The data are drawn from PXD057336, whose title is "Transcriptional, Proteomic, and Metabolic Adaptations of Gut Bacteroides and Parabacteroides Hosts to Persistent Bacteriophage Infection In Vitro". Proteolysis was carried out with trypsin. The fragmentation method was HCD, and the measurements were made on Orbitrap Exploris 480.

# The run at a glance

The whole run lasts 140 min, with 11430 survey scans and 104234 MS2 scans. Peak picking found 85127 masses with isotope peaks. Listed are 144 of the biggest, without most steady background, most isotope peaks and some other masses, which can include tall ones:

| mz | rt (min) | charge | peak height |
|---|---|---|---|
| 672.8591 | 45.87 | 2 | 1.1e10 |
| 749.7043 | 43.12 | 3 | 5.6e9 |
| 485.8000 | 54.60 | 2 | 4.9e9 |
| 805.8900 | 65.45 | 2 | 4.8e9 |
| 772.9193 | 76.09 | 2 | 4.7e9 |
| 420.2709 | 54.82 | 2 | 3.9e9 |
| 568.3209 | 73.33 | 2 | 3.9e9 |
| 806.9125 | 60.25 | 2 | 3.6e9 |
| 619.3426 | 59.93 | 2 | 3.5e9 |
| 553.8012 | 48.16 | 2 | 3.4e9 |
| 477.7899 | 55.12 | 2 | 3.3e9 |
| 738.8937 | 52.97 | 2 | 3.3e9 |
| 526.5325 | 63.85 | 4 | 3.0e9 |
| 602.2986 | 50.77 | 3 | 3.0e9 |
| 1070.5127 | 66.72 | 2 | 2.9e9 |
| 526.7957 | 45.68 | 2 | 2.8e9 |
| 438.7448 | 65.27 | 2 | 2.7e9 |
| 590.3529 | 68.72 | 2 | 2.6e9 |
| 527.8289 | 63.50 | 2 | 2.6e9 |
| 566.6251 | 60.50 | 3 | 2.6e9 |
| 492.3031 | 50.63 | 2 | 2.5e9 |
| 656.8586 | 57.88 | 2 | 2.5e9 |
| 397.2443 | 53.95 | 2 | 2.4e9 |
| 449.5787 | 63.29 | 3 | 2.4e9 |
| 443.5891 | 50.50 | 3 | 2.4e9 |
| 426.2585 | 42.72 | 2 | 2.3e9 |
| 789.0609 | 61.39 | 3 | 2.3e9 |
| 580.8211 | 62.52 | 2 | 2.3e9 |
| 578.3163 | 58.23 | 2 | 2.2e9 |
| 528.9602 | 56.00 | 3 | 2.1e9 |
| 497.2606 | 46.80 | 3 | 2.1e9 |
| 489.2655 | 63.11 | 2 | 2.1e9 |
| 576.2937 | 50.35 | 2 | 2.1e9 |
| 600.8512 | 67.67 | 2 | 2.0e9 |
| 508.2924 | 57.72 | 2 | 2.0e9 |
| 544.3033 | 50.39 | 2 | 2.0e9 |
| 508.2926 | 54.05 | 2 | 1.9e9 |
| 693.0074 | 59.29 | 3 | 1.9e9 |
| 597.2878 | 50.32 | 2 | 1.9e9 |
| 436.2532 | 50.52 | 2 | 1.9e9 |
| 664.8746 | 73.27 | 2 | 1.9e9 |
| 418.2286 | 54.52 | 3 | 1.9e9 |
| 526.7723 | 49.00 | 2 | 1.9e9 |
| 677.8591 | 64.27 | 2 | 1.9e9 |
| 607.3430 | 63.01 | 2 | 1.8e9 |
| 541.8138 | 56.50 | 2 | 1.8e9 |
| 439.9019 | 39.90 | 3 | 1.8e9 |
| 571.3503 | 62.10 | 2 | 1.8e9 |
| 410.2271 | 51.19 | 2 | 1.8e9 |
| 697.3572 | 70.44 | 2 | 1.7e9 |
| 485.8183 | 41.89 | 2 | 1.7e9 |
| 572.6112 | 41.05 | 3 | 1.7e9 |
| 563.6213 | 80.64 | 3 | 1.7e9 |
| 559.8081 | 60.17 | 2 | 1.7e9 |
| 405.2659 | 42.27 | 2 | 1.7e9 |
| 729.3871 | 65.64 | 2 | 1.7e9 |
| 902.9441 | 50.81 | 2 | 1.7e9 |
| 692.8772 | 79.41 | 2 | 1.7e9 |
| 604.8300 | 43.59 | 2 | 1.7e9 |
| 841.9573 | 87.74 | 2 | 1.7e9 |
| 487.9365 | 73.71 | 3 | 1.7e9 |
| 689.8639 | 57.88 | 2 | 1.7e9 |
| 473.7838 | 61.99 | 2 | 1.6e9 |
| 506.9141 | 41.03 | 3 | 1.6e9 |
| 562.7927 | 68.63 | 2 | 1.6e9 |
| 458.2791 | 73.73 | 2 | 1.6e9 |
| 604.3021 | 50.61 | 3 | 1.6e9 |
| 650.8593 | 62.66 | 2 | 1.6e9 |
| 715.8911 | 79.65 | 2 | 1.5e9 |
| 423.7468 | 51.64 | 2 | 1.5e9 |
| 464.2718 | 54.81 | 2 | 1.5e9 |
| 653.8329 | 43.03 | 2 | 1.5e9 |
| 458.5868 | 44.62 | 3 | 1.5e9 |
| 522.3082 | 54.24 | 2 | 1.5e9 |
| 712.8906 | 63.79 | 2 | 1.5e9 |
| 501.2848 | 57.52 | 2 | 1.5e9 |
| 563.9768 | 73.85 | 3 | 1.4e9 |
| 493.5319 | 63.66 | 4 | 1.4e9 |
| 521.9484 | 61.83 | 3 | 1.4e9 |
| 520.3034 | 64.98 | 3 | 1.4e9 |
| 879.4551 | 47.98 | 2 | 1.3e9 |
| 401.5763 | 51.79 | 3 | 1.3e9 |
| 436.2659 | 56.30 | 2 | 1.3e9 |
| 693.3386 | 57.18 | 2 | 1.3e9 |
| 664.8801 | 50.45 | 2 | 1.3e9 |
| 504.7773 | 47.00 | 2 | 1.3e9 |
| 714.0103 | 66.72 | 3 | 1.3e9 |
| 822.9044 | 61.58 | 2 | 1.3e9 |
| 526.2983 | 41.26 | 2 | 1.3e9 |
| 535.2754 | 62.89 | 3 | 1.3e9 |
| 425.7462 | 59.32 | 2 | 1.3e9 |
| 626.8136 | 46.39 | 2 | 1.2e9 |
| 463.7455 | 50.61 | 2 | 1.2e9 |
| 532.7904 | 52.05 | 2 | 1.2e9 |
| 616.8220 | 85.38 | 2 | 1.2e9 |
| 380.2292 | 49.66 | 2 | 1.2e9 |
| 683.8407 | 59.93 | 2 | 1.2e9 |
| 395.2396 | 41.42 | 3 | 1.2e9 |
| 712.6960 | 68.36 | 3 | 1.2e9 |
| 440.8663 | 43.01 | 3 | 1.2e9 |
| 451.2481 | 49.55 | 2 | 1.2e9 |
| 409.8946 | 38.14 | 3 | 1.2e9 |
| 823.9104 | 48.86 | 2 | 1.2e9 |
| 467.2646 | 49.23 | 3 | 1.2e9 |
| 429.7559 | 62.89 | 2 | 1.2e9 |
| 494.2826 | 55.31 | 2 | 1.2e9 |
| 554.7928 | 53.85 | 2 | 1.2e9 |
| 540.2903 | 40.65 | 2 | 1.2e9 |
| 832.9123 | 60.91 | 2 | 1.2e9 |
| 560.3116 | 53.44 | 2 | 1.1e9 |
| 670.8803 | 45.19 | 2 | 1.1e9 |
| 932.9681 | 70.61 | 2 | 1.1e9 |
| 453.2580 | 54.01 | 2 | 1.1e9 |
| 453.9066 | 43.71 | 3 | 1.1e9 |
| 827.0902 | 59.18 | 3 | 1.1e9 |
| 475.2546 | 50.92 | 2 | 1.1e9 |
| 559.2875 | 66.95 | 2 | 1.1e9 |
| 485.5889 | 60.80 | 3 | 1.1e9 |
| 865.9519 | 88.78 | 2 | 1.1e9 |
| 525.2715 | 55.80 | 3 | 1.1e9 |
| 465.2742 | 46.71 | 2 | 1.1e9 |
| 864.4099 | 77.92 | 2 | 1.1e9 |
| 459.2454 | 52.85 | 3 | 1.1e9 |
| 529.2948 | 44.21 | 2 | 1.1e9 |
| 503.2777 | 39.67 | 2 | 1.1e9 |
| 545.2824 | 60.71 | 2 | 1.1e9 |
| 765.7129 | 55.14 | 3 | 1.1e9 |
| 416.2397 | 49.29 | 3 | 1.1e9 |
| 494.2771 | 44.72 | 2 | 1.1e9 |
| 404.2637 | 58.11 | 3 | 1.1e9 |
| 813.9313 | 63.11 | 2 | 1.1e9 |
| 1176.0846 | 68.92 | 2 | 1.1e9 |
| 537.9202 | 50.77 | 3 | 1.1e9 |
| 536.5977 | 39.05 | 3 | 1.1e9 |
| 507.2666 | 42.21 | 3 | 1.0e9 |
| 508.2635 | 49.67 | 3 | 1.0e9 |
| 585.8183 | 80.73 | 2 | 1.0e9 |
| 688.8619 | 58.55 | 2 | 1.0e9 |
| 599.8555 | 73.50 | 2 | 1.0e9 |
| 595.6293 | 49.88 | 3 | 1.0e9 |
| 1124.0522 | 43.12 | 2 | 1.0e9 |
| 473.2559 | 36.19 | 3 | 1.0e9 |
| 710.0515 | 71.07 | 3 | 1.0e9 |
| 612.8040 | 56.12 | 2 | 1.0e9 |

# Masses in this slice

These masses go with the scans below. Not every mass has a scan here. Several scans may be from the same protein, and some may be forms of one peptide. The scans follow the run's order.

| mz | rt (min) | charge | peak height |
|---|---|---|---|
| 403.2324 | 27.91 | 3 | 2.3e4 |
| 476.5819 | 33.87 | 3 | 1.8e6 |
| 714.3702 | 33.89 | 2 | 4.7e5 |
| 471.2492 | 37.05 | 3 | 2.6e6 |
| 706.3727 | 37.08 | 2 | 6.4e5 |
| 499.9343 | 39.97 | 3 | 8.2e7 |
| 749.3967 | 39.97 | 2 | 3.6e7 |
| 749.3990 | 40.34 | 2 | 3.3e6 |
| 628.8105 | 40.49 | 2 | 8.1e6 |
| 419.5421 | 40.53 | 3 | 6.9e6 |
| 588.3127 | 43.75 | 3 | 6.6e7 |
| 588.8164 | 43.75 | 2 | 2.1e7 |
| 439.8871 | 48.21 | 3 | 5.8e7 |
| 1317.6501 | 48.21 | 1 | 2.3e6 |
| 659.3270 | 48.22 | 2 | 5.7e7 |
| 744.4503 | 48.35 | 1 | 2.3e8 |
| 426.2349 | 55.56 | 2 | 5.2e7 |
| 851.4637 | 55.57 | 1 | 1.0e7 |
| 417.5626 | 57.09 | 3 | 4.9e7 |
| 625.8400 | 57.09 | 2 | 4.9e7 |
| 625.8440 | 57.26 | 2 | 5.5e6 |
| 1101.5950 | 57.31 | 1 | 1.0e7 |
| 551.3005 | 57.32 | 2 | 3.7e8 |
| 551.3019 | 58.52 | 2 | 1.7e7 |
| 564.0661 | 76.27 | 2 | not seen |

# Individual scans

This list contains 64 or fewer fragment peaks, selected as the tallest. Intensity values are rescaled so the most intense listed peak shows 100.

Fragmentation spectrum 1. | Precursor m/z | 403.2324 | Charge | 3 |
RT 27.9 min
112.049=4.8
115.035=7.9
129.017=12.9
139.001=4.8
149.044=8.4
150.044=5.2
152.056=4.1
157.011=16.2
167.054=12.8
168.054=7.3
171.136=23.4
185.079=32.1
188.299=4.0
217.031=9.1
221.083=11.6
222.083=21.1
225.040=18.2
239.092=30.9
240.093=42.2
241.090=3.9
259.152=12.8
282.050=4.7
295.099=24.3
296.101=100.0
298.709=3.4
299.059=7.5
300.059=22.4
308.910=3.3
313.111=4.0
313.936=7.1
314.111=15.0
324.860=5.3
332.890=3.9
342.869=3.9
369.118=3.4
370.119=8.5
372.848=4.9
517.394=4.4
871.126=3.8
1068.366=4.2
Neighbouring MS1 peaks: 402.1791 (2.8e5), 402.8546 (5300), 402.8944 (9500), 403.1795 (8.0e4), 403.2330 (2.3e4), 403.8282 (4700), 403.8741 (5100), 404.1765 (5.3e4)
Fragment ions: none
Leading candidate: no peptide assigned

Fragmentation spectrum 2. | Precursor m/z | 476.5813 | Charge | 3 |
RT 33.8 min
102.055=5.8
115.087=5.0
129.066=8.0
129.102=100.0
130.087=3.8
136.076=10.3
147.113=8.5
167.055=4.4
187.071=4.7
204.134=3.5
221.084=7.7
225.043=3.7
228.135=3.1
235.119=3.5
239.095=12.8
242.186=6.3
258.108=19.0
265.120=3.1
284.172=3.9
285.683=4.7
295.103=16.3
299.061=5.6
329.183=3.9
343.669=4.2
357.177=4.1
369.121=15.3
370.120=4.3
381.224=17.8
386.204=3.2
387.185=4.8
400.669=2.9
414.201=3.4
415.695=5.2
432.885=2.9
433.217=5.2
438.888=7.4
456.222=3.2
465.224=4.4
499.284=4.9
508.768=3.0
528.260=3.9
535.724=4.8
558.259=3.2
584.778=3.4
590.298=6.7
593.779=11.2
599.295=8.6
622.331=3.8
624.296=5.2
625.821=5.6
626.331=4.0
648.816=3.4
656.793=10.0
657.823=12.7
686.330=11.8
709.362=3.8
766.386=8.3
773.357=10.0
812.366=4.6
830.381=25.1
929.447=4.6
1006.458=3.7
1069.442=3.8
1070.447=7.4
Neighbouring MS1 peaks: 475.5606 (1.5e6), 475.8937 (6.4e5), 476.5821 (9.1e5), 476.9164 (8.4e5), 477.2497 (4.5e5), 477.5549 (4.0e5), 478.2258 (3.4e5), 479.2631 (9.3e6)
Fragment ions: y1-H2O = 129.102; y8 = 830.381; AGE internal = 258.108; y3 = 381.224; y13 2+ = 657.823; y6 = 686.330; y12 2+ = 593.779; y7 = 773.357; y5 = 599.295; y1 = 147.113; y8-CH4SO = 766.386; y13 3+ = 438.888; b2 = 242.186; Imm-E = 102.055; y8 2+ = 415.695; b5 = 499.284; y7 2+ = 387.185; y9 = 929.447; y8-H2O = 812.366; y9 2+ = 465.224; y6 2+ = 343.669; AGEV internal = 357.177; y4 = 528.260; y2 = 284.172; y1-NH3 = 130.087; y7-CH4SO = 709.362; y6-CH4SO = 622.331; y12-H2O 2+ = 584.778; y13-H2O 2+ = 648.816; y9-H2O 2+ = 456.222; y11 2+ = 558.259; KAGE internal = 386.204
Leading candidate: IKAGEVGSSAM(+15.99)PHK
Confidence: 99%
Source protein: Adenylosuccinate lyase (purB, A0A6N2XFU6, Bacteroides intestinalis)

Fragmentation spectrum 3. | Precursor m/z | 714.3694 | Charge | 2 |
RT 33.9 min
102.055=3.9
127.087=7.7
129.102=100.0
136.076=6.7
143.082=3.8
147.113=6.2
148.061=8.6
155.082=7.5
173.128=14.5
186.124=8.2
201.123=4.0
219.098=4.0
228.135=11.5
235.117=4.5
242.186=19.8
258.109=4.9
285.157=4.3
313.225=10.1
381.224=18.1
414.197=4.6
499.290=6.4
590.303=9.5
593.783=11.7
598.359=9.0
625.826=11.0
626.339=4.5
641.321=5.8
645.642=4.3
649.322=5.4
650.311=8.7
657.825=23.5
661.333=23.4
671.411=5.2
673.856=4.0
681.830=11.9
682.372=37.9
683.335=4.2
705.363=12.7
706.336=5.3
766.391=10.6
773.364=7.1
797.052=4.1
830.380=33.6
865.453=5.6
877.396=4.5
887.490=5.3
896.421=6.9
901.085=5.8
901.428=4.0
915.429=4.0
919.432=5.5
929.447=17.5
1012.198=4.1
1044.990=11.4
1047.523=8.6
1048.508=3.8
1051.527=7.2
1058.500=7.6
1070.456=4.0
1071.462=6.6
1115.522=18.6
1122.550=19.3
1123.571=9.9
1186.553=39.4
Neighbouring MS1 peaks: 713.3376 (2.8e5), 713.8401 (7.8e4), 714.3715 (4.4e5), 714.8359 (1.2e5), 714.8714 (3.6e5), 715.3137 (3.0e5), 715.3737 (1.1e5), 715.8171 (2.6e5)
Same neutral mass as scan 2, in a different charge state and at about the same time. Recurring here: that scan's b5, y1, y3, y7, y8, y9, y12 2+ and y13 2+.
Fragment ions: y1-H2O = 129.102; y12 = 1186.553; precursor-CH4SO 2+ = 682.372; y8 = 830.380; y13 2+ = 657.825; b2 = 242.186; y11 = 1115.522; y3 = 381.224; y9 = 929.447; precursor-H2O 2+ = 705.363; y12 2+ = 593.783; y13-CH4SO 2+ = 625.826; y8-CH4SO = 766.391; b3 = 313.225; b6 = 598.359; b11 = 1047.523; y10 = 1058.500; y11-CH4SO = 1051.527; y7 = 773.364; b5 = 499.290; y1 = 147.113; b13 2+ = 641.321; y9-CH4SO = 865.453; y13-NH3 2+ = 649.322; AGE internal = 258.109; Imm-E = 102.055
Leading candidate: IKAGEVGSSAM(+15.99)PHK
Confidence: 99%
Source protein: Adenylosuccinate lyase (purB, A0A6N2XFU6, Bacteroides intestinalis)

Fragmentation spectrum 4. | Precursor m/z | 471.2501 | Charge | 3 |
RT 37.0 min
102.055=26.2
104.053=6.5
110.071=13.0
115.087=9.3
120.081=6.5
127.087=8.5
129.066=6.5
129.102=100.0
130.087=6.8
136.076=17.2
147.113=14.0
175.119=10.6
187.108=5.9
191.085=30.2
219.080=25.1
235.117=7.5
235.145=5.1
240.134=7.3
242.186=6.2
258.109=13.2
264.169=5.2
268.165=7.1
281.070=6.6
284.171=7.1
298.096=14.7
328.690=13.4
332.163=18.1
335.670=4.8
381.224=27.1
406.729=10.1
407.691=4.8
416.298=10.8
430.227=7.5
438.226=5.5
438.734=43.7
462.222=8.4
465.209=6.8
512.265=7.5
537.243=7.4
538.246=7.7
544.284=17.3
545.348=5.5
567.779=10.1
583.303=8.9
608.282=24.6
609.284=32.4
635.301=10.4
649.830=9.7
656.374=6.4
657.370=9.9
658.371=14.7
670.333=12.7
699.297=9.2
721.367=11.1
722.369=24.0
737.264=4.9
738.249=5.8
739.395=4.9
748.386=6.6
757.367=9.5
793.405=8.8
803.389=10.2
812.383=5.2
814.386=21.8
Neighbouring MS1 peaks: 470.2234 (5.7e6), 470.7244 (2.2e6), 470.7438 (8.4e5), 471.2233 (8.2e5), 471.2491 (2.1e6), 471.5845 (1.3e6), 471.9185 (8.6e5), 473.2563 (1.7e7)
Against scan 2, the neutral mass is about 15.99 Da lighter. The peaks in common include scan 2's b2, y1, y2 and y3. Shifted by that mass, divided by the ion's charge: that scan's y4 to 512.265, y5 to 583.303, y6 to 670.333, y6 2+ to 335.670, y7 to 757.367.
Fragment ions: y1-H2O = 129.102; y3 = 381.224; Imm-E = 102.055; y8 = 814.386; y1 = 147.113; Imm-H = 110.071; y6 = 670.333; y13 2+ = 649.830; y7 = 757.367; y5 = 583.303; y4 = 512.265; y2 = 284.171; y1-NH3 = 130.087; Imm-M = 104.053; b2 = 242.186; y6 2+ = 335.670
Leading candidate: IKAGEVGSSAMPHK
Confidence: 99%
Source protein: Adenylosuccinate lyase (purB, A0A6N2XFU6, Bacteroides intestinalis)
Probably mixed in: M(+15.99)AIANTM(+15.99)R (2+), giving y1 = 175.119; b2 = 219.080; b3 = 332.163; y4 = 537.243; y5 = 608.282; y6 = 721.367

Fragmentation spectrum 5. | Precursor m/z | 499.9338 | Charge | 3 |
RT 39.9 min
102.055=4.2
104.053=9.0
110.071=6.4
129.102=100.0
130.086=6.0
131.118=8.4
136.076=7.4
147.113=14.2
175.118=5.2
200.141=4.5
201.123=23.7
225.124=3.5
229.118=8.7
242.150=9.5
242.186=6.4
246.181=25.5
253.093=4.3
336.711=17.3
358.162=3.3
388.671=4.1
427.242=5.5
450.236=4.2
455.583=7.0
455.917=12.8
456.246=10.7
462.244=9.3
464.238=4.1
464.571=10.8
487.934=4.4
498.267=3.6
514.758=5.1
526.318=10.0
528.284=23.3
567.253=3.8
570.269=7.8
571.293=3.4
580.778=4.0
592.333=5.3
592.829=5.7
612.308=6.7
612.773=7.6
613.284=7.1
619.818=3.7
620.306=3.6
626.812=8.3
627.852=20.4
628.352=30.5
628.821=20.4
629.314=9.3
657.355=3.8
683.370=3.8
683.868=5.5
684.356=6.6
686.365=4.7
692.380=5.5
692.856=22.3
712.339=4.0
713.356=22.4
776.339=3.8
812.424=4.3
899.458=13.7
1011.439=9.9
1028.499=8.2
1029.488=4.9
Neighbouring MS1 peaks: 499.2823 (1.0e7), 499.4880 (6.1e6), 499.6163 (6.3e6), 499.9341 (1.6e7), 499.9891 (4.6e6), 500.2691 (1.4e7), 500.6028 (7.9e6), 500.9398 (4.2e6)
Fragment ions: y1-H2O = 129.102; y2 = 246.181; y6 = 713.356; y12 2+ = 692.856; y1 = 147.113; y8 = 899.458; b11 2+ = 626.812; y9 = 1028.499; y5 = 612.308; b2 = 242.186; Imm-H = 110.071; y1-NH3 = 130.086; y9 2+ = 514.758; b6 = 686.365; y7 = 812.424; Imm-E = 102.055; y8 2+ = 450.236; y4 = 498.267; y10 2+ = 571.293; DIE internal = 358.162
Leading candidate: IKDIESVTNHDVK
Confidence: 99%
Source protein: Adenylosuccinate lyase (purB, A0A6N2XFU6, Bacteroides intestinalis)

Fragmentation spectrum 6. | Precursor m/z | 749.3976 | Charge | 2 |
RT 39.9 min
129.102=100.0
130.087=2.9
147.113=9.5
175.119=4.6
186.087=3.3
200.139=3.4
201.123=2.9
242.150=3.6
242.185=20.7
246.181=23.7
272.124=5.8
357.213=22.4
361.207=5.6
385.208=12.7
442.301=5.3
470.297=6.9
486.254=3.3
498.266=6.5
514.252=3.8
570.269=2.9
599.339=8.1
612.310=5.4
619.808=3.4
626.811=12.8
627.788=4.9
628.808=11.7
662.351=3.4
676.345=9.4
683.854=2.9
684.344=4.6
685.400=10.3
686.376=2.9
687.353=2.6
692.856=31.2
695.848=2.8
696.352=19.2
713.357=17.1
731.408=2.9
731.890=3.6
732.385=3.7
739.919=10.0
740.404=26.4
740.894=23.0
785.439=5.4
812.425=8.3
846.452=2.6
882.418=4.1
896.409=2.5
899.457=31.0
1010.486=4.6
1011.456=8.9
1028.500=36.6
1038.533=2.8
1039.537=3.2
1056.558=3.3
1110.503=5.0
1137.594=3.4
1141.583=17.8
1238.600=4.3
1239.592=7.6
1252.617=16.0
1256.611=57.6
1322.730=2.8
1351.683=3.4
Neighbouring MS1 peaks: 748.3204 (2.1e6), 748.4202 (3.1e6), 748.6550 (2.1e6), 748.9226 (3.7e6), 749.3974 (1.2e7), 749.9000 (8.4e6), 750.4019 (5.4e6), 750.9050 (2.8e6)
Same neutral mass as scan 5, in a different charge state and at about the same time. Shared peaks include scan 5's y2, y4, y5, y6, y7, y8, y9 and y12 2+.
Fragment ions: y1-H2O = 129.102; y11 = 1256.611; y9 = 1028.500; y12 2+ = 692.856; y8 = 899.457; y2 = 246.181; b3 = 357.213; b2 = 242.185; y10 = 1141.583; y6 = 713.357; b11 = 1252.617; b11 2+ = 626.811; y11 2+ = 628.808; y1 = 147.113; b12 2+ = 676.345; y7 = 812.425; b5 = 599.339; y11-NH3 = 1239.592; b4 = 470.297; y4 = 498.266; y3 = 361.207; y5 = 612.310; b7 = 785.439; a4 = 442.301; y12-NH3 2+ = 684.344; y9-H2O = 1010.486; y11-H2O = 1238.600; b12 = 1351.683; y11-H2O 2+ = 619.808; b10 = 1137.594; KDIE internal = 486.254; y12-H2O 2+ = 683.854; b6 = 686.376; VT internal = 201.123; y1-NH3 = 130.087
Leading candidate: IKDIESVTNHDVK
Confidence: 99%
Source protein: Adenylosuccinate lyase (purB, A0A6N2XFU6, Bacteroides intestinalis)

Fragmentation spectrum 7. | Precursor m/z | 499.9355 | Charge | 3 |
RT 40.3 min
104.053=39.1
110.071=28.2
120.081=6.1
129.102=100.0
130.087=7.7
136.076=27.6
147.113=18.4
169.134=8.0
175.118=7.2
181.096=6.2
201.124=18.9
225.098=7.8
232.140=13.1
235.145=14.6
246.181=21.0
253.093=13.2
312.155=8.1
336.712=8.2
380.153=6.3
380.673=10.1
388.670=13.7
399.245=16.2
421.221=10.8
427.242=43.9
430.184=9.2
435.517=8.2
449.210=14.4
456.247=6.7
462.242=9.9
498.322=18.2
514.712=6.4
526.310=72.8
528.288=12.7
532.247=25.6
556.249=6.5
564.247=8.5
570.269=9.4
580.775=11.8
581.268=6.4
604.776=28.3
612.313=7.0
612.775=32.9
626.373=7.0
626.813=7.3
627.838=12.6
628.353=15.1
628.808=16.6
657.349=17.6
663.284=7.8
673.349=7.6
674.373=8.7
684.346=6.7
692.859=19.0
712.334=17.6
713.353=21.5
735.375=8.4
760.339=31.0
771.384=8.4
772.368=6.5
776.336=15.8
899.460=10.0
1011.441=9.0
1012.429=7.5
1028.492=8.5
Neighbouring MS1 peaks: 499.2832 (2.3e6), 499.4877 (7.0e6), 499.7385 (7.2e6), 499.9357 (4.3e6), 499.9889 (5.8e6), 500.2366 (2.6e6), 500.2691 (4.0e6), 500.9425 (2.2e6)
The same neutral mass as scan 6, in a different charge state and at about the same time. Shared peaks include that scan's y1, y2, y5, y6, y8, y9, y11 2+ and y12 2+.
Fragment ions: y1-H2O = 129.102; Imm-H = 110.071; y6 = 713.353; y2 = 246.181; y12 2+ = 692.859; y1 = 147.113; y11 2+ = 628.808; y8 = 899.460; y12 3+ = 462.242; y9 = 1028.492; y1-NH3 = 130.087; b11 2+ = 626.813; y5 = 612.313; y12-NH3 2+ = 684.346
Leading candidate: IKDIESVTNHDVK
Confidence: 99%
Source protein: Adenylosuccinate lyase (purB, A0A6N2XFU6, Bacteroides intestinalis)
Probably mixed in: NRGVVM(+15.99)NPVDHPMGGGEGR (4+), giving y1 = 175.118; y2 = 232.140; b4 = 427.242; b5 = 526.310; y6 = 532.247; y7 = 663.284; b6 = 673.349; y8 = 760.339; y10 = 1012.429

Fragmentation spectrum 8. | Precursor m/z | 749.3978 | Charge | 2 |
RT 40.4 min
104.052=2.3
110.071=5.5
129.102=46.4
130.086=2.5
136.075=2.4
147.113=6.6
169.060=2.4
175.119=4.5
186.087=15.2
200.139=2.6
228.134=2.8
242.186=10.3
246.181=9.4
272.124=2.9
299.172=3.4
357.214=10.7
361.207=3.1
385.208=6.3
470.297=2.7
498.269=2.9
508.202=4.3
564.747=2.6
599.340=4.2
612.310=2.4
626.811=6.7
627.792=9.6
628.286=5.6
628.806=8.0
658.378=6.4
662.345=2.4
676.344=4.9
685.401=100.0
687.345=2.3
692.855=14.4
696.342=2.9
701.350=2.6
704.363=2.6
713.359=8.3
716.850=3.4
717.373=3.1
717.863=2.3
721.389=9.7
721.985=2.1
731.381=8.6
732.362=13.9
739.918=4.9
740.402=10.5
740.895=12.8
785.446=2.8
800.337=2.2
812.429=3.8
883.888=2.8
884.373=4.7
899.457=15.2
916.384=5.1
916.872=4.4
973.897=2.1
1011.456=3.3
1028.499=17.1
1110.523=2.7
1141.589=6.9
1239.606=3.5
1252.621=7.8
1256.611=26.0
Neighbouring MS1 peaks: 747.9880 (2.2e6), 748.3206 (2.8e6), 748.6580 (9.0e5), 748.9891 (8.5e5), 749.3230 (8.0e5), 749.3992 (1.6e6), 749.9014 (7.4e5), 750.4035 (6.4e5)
Same precursor as scan 6 and at about the same time. Recurring here: that scan's y6, y7, y8, y9, y10, y11, y11 2+ and y12 2+.
Fragment ions: y1-H2O = 129.102; y11 = 1256.611; y9 = 1028.499; y8 = 899.457; y12 2+ = 692.855; precursor-NH3 2+ = 740.895; b3 = 357.214; precursor-H2O 2+ = 740.402; b2 = 242.186; y2 = 246.181; y6 = 713.359; y11 2+ = 628.806; b11 = 1252.621; y10 = 1141.589; b11 2+ = 626.811; y1 = 147.113; Imm-H = 110.071; b12 2+ = 676.344; b5 = 599.340; y7 = 812.429; y3 = 361.207; y4 = 498.269; y6-NH3 = 696.342; b7 = 785.446; b4 = 470.297; y1-NH3 = 130.086; y5 = 612.310
Leading candidate: IKDIESVTNHDVK
Confidence: 99%
Source protein: Adenylosuccinate lyase (purB, A0A6N2XFU6, Bacteroides intestinalis)

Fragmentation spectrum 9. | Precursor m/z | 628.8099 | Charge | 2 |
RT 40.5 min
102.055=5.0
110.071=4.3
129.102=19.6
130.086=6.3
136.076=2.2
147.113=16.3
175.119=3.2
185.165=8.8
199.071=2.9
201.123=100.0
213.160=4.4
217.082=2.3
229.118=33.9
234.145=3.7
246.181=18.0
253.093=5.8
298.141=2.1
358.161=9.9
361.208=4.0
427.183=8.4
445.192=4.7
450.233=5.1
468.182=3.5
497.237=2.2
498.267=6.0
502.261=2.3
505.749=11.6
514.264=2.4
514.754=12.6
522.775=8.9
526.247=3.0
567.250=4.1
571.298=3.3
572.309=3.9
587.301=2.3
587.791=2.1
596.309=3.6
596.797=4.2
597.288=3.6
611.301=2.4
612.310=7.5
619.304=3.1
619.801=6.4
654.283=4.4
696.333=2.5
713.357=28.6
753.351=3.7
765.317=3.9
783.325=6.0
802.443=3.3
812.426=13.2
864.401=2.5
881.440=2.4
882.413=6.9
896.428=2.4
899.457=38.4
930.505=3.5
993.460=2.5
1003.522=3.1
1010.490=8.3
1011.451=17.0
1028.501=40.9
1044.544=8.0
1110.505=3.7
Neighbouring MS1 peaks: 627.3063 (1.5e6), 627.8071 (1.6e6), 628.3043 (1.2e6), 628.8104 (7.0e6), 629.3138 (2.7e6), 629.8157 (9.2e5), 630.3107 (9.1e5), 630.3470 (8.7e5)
Relative to scan 5, this peptide measures about 241.17 Da lighter. Shared peaks include scan 5's y5, y6, y7, y8, y8 2+, y9, y9 2+ and y10 2+. Moved by the same mass: that scan's b6 to 445.192 (b4 here).
Fragment ions: a2 = 201.123; y9 = 1028.501; y8 = 899.457; b2 = 229.118; y6 = 713.357; y1-H2O = 129.102; y2 = 246.181; y1 = 147.113; y7 = 812.426; y9 2+ = 514.754; y9-H2O 2+ = 505.749; b3 = 358.161; b4-H2O = 427.183; y9-H2O = 1010.490; y5 = 612.310; precursor-H2O 2+ = 619.801; y1-NH3 = 130.086; y4 = 498.267; HD internal = 253.093; y8 2+ = 450.233; Imm-E = 102.055; b4 = 445.192; Imm-H = 110.071; y3 = 361.208; b10 = 1110.505; TNHD internal = 468.182; y10 2+ = 571.298; b5-H2O = 526.247; ES-H2O internal = 199.071; y6-NH3 = 696.333; y8-H2O = 881.440; ES internal = 217.082
Leading candidate: DIESVTNHDVK
Confidence: 99%
Source protein: Adenylosuccinate lyase (purB, A0A6N2XFU6, Bacteroides intestinalis)

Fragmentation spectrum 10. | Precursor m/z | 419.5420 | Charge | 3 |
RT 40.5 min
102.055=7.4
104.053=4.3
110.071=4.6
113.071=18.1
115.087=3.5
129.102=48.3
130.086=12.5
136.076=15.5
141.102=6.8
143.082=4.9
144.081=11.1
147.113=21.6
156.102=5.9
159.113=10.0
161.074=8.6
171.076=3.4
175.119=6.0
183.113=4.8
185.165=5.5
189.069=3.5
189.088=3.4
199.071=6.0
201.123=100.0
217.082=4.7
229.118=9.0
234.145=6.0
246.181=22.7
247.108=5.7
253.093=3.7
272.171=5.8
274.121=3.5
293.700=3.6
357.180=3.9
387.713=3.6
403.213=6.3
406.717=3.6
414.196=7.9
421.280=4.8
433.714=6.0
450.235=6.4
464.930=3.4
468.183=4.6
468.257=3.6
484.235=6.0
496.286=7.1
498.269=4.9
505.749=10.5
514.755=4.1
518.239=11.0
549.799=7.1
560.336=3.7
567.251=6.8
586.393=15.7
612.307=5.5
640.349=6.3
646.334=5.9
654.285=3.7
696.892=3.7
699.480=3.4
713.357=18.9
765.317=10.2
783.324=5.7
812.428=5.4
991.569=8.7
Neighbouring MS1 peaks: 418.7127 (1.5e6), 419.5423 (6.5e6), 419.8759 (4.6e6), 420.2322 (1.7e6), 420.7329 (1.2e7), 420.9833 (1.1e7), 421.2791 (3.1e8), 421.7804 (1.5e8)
The same neutral mass as scan 9, at another charge and at about the same time. Recurring here: that scan's y1, y2, y4, y5, y6, y7, y8 2+ and y9 2+.
Fragment ions: a2 = 201.123; y1-H2O = 129.102; y2 = 246.181; y1 = 147.113; y6 = 713.357; y1-NH3 = 130.086; y9-H2O 2+ = 505.749; b2 = 229.118; Imm-E = 102.055; y8 2+ = 450.235; y5 = 612.307; y7 = 812.428; y4 = 498.269; Imm-H = 110.071; TNHD internal = 468.183; y9 2+ = 514.755; y6 2+ = 357.180; y7 2+ = 406.717
Leading candidate: DIESVTNHDVK
Confidence: 99%
Source protein: Adenylosuccinate lyase (purB, A0A6N2XFU6, Bacteroides intestinalis)

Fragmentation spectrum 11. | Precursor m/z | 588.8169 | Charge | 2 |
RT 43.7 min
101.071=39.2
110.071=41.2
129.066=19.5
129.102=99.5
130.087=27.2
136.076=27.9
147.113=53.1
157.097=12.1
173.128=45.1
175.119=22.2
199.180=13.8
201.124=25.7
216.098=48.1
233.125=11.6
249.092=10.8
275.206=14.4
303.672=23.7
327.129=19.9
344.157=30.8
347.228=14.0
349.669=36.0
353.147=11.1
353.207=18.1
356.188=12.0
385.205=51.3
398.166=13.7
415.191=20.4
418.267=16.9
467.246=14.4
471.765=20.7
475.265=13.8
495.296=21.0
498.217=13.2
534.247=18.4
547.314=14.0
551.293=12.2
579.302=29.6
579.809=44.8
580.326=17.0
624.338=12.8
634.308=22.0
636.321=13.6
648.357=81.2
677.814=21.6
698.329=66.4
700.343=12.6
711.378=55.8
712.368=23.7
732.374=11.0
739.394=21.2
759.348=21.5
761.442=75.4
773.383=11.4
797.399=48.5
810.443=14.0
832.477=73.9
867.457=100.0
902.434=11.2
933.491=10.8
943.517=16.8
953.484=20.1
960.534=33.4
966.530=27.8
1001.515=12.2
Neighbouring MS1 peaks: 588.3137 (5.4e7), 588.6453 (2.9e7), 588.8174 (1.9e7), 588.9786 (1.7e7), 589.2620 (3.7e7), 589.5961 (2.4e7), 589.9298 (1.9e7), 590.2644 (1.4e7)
Fragment ions: y1-H2O = 129.102; y6 = 648.357; y7 = 761.442; y8 = 832.477; y1 = 147.113; b2 = 216.098; precursor-NH3 2+ = 579.809; Imm-Q = 101.071; y9 = 960.534; b3 = 344.157; y1-NH3 = 130.087; y9-H2O 2+ = 471.765; b4 = 415.191; b3-NH3 = 327.129; y4 = 418.267; y9-NH3 = 943.517; y3 = 347.228; y5 = 547.314; b4-NH3 = 398.166
Leading candidate: TNQAITEASIK via the M+1 peak
Confidence: 99%
Source protein: Adenylosuccinate lyase (purB, A0A6N2XFU6, Bacteroides intestinalis)

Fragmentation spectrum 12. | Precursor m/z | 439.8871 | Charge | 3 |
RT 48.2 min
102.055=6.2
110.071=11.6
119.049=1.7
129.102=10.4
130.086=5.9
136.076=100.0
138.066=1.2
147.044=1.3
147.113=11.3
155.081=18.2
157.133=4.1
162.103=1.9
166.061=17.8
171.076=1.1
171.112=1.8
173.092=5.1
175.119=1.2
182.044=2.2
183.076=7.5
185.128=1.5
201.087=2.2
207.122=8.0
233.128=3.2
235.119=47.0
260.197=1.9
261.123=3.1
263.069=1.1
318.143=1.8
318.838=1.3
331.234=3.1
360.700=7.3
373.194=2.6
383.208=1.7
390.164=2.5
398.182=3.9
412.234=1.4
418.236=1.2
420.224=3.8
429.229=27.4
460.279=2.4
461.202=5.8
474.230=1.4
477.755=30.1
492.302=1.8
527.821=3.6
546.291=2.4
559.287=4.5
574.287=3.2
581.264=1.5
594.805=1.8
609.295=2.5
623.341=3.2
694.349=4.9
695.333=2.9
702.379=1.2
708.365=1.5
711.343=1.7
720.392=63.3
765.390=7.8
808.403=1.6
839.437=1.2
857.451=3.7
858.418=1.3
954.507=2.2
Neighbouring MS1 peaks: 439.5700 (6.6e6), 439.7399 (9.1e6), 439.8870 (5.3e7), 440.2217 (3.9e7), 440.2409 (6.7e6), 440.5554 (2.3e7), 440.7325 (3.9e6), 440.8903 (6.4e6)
Fragment ions: Imm-Y = 136.076; y6 = 720.392; PH internal = 235.119; y8 2+ = 477.755; y7 2+ = 429.229; Imm-H = 110.071; y1 = 147.113; y1-H2O = 129.102; PH-CO internal = 207.122; b2-H2O = 183.076; y6 2+ = 360.700; a1 = 102.055; y1-NH3 = 130.086; b4 = 461.202; a2 = 173.092; y9 2+ = 559.287; AL-CO internal = 157.133; YPH internal = 398.182; y7-H2O 2+ = 420.224; y7 = 857.451; PYEAL internal = 574.287; y5 = 623.341; YP-CO internal = 233.128; y3 = 331.234; YP internal = 261.123; y9 3+ = 373.194; PYE internal = 390.164; y4 = 460.279; y8 = 954.507; b2 = 201.087; y2 = 260.197; y10 2+ = 594.805; AL internal = 185.128; y8 3+ = 318.838; y7-H2O = 839.437; y6-H2O = 702.379
Leading candidate: EAYPHPYEALK
Confidence: 99%
Source protein: Adenylosuccinate lyase (purB, A0A6N2XFU6, Bacteroides intestinalis)

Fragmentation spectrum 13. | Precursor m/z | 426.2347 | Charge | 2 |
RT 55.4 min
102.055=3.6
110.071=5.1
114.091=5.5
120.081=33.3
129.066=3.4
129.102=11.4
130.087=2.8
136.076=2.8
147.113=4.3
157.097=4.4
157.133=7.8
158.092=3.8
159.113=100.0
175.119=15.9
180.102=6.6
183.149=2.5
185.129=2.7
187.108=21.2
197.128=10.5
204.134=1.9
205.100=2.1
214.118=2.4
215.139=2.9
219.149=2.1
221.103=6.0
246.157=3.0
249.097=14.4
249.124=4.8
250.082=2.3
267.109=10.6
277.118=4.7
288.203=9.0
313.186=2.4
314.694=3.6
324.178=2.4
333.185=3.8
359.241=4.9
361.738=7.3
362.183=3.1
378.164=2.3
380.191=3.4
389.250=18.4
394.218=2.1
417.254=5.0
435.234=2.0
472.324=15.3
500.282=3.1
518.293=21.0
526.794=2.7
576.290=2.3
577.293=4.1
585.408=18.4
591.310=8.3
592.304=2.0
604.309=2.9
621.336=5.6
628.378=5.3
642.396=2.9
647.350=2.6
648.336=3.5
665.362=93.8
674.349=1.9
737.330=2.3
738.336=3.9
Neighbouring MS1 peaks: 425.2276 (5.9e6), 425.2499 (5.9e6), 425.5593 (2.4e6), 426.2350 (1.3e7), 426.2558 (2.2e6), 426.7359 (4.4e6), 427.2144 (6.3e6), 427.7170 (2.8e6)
Fragment ions: a2 = 159.113; y5 = 665.362; Imm-F = 120.081; b2 = 187.108; y4 = 518.293; y3 = 389.250; y1 = 175.119; TL-H2O internal = 197.128; y2 = 288.203; FE-CO internal = 249.124; FE internal = 277.118; y1-NH3 = 158.092; y5 2+ = 333.185; Imm-E = 102.055; y5-NH3 = 648.336; y4-H2O = 500.282; TL internal = 215.139; y5-H2O = 647.350; y5-H2O 2+ = 324.178; FET internal = 378.164
Leading candidate: SVFETLR
Confidence: 98%
Source protein: Adenylosuccinate lyase (purB, A0A6N2XFU6, Bacteroides intestinalis)

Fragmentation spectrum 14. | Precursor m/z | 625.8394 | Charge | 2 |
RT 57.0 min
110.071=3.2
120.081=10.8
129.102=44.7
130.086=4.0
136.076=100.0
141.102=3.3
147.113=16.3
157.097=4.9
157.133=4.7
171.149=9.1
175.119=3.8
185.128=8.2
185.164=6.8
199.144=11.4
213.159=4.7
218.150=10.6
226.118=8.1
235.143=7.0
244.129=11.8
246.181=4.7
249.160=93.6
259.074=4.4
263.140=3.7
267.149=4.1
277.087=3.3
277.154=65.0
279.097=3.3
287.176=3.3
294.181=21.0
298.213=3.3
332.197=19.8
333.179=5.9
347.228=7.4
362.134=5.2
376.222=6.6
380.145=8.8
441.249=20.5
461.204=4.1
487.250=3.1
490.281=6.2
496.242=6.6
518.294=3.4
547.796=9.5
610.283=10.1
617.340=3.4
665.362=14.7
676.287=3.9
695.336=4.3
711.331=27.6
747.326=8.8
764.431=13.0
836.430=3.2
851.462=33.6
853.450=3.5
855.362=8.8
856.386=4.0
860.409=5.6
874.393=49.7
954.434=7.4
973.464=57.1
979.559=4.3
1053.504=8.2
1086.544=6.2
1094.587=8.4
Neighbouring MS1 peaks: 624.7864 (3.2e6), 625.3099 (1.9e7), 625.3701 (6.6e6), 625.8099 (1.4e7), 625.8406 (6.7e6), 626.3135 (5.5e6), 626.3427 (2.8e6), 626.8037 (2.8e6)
Against scan 13, the neutral mass is about 399.21 Da heavier. Recurring here: that scan's y1, y4 and y5.
Fragment ions: a2 = 129.102; y7 = 851.462; y5 = 665.362; y6 = 764.431; b5 2+ = 244.129; Imm-F = 120.081; y9 2+ = 547.796; y9 = 1094.587; y8 2+ = 490.281; b2 = 157.097; y8 = 979.559; y1 = 175.119; y4 = 518.294; b5 = 487.250
Leading candidate: GVDKSVFETLR
Confidence: 99%
Source protein: Adenylosuccinate lyase (purB, A0A6N2XFU6, Bacteroides intestinalis)
Probably mixed in: YLVYTNYDAK (2+), giving y1 = 147.113; y2 = 218.150; b2 = 277.154; y3 = 333.179; b3 = 376.222; y4 = 496.242; y5 = 610.283; y6 = 711.331; y7 = 874.393; y8 = 973.464; y9 = 1086.544

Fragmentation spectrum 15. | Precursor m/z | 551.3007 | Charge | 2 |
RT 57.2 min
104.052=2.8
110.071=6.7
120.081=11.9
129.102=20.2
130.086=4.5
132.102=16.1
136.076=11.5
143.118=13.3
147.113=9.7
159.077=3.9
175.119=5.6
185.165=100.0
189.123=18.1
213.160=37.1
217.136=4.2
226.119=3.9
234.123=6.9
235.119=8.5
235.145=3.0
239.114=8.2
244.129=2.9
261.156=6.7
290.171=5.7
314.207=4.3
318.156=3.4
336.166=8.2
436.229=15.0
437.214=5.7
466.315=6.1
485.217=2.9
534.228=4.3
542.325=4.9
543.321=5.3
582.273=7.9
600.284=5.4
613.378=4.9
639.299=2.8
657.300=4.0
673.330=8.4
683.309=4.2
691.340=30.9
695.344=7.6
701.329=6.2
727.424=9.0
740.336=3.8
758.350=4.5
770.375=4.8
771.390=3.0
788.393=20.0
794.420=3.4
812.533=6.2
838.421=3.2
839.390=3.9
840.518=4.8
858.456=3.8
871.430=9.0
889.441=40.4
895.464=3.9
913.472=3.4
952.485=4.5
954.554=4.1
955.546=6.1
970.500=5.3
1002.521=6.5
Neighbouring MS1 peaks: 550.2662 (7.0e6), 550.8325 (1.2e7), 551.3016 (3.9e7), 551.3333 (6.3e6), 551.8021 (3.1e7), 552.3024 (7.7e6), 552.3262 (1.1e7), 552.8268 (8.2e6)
Fragment ions: a2 = 185.165; y8 = 889.441; b2 = 213.160; y6 = 691.340; y7 = 788.393; y2 = 189.123; y1 = 132.102; Imm-Y = 136.076; y8-H2O = 871.430; PH internal = 235.119; y6-H2O = 673.330; HT internal = 239.114; TPH internal = 336.166; Imm-H = 110.071; y9 = 1002.521; TPHT internal = 437.214; y3 = 290.171; b9 = 970.500; y7-H2O = 770.375; b9-H2O = 952.485; b3 = 314.207; PHTYTG internal = 657.300; b8-H2O = 895.464; TG internal = 159.077; b7-H2O = 794.420; TPH-H2O internal = 318.156; b8 = 913.472
Leading candidate: VITPHTYTGI
Confidence: 99%
Source protein: Adenylosuccinate lyase (purB, A0A6N2XFU6, Bacteroides intestinalis)

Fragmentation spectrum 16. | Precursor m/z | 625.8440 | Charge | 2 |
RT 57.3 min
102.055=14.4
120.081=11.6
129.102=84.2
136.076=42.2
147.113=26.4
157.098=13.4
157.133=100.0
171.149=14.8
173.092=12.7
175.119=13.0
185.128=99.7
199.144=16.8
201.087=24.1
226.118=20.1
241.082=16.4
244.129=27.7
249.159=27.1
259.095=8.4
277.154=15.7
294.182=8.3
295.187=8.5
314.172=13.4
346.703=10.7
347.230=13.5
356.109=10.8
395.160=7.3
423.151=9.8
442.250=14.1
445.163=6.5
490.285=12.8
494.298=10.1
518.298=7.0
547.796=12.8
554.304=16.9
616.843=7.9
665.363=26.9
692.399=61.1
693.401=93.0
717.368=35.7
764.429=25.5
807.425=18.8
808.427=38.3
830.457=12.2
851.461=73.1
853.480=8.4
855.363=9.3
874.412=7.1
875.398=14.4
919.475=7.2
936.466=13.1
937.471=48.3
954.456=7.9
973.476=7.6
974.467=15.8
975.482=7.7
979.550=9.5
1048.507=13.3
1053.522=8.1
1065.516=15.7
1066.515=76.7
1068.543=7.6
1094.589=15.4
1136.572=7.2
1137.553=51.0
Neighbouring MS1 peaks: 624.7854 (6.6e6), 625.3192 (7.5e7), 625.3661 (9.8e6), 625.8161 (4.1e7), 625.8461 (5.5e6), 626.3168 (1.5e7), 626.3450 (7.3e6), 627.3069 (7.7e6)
Same precursor as scan 14 and at about the same time. Recurring here: scan 14's y4, y5, y6, y7, y8, y8 2+, y9 and y9 2+.
Fragment ions: a2 = 129.102; y7 = 851.461; b5 2+ = 244.129; y5 = 665.363; y6 = 764.429; y9 = 1094.589; Imm-E = 102.055; b2 = 157.098; y1 = 175.119; y9 2+ = 547.796; y8 2+ = 490.285; Imm-F = 120.081; y8 = 979.550; precursor-H2O 2+ = 616.843; y4 = 518.298
Leading candidate: GVDKSVFETLR
Confidence: 90%
Source protein: Adenylosuccinate lyase (purB, A0A6N2XFU6, Bacteroides intestinalis)
Probably mixed in: LAEEDPTFTVK (2+), giving y1 = 147.113; b2 = 185.128; b3 = 314.172; y3 = 347.230; y4 = 494.298; y6 = 692.399; y7 = 807.425; y8 = 936.466; y9 = 1065.516

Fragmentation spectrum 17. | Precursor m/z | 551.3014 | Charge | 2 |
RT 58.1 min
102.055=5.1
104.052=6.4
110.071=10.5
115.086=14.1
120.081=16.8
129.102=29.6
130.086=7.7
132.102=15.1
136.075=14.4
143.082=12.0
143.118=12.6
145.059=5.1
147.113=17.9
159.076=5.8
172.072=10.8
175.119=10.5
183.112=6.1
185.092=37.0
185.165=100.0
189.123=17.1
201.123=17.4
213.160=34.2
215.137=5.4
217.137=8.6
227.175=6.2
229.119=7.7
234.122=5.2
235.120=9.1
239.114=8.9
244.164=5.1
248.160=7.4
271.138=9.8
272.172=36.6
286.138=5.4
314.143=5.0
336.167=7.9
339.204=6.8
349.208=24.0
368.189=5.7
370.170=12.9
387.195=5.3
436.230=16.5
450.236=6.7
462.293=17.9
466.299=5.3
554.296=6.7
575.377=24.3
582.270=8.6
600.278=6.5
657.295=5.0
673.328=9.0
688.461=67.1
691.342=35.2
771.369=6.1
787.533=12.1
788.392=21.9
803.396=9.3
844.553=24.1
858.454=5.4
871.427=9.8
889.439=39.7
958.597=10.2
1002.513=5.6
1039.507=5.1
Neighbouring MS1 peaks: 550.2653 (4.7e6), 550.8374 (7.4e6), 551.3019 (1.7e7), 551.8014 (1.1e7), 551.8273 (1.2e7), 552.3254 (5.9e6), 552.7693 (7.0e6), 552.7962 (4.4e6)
Same precursor as scan 15. Recurring here: that scan's b2, y1, y2, y6, y7 and y8.
Fragment ions: a2 = 185.165; y8 = 889.439; y6 = 691.342; b2 = 213.160; y7 = 788.392; y2 = 189.123; y1 = 132.102; Imm-Y = 136.075; Imm-H = 110.071; y8-H2O = 871.427; y6-H2O = 673.328; TPH internal = 336.167; PHTYT internal = 600.278; PHTYTG internal = 657.295
Leading candidate: VITPHTYTGI
Confidence: 99%
Source protein: Adenylosuccinate lyase (purB, A0A6N2XFU6, Bacteroides intestinalis)
Probably mixed in: AANGVIIITTK (2+), giving b2 = 143.082; y1 = 147.113; y2 = 248.160; b4 = 314.143; y3 = 349.208; y4 = 462.293; y5 = 575.377; y6 = 688.461; y7 = 787.533; y8 = 844.553; y9 = 958.597

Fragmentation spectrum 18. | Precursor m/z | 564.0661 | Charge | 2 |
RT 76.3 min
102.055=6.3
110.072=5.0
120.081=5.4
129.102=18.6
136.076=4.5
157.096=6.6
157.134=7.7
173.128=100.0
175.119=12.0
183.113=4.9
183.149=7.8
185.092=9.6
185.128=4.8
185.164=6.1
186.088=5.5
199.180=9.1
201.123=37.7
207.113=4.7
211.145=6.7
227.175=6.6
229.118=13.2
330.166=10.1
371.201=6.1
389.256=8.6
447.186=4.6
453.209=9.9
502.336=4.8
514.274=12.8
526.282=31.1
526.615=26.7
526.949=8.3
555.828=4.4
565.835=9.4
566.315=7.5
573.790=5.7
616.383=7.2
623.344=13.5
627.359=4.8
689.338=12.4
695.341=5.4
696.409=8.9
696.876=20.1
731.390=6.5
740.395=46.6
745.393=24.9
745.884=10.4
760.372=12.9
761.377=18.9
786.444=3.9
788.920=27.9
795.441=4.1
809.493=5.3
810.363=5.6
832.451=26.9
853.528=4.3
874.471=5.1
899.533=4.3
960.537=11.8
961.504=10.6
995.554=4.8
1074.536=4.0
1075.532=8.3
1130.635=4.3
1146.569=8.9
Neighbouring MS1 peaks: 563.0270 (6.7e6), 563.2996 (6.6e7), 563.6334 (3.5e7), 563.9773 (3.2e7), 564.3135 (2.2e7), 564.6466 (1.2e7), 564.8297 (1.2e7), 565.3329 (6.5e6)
Fragment ions: none
Leading candidate: unassigned
Some peaks fit a peptide that may have been co-isolated: SLEVIANSLAGFNHSK (3+), giving b2 = 201.123; b3 = 330.166; y3 = 371.201; y6 = 689.338; y7 = 760.372; y10 = 1074.536

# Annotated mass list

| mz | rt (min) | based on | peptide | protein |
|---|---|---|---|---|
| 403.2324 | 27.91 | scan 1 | unassigned | - |
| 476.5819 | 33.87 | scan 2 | IKAGEVGSSAM(+15.99)PHK | purB |
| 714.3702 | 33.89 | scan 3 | IKAGEVGSSAM(+15.99)PHK | purB |
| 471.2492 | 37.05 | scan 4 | IKAGEVGSSAMPHK | purB |
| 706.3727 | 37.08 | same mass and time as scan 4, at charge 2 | IKAGEVGSSAMPHK | purB |
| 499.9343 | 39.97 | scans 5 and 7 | IKDIESVTNHDVK | purB |
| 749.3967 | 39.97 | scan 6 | IKDIESVTNHDVK | purB |
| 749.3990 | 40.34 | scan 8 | IKDIESVTNHDVK | purB |
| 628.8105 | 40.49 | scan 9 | DIESVTNHDVK | purB |
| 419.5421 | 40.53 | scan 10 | DIESVTNHDVK | purB |
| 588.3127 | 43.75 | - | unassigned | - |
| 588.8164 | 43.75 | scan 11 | TNQAITEASIK via the M+1 peak | purB |
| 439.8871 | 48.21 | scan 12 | EAYPHPYEALK | purB |
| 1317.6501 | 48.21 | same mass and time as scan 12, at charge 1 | EAYPHPYEALK | purB |
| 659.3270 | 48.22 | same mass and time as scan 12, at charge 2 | EAYPHPYEALK | purB |
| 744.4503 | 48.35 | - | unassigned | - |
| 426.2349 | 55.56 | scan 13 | SVFETLR | purB |
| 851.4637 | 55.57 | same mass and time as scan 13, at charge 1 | SVFETLR | purB |
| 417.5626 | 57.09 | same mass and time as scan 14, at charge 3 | GVDKSVFETLR | purB |
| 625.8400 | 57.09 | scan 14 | GVDKSVFETLR | purB |
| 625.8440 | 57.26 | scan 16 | GVDKSVFETLR | purB |
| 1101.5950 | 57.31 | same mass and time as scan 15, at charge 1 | VITPHTYTGI | purB |
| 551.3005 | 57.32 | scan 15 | VITPHTYTGI | purB |
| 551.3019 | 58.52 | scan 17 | VITPHTYTGI | purB |
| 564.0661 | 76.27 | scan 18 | unassigned | - |

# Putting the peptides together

- Scans 2, 3, 4, 5, 6, 7, 8, 9, 10, 11, 12, 13, 14, 15, 16 and 17: 8 peptides of Adenylosuccinate lyase (purB, A0A6N2XFU6, Bacteroides intestinalis). These scans cover residues 57-67, 81-93, 288-301, 396-406, 411-421 and 439-448 of its 448 residues.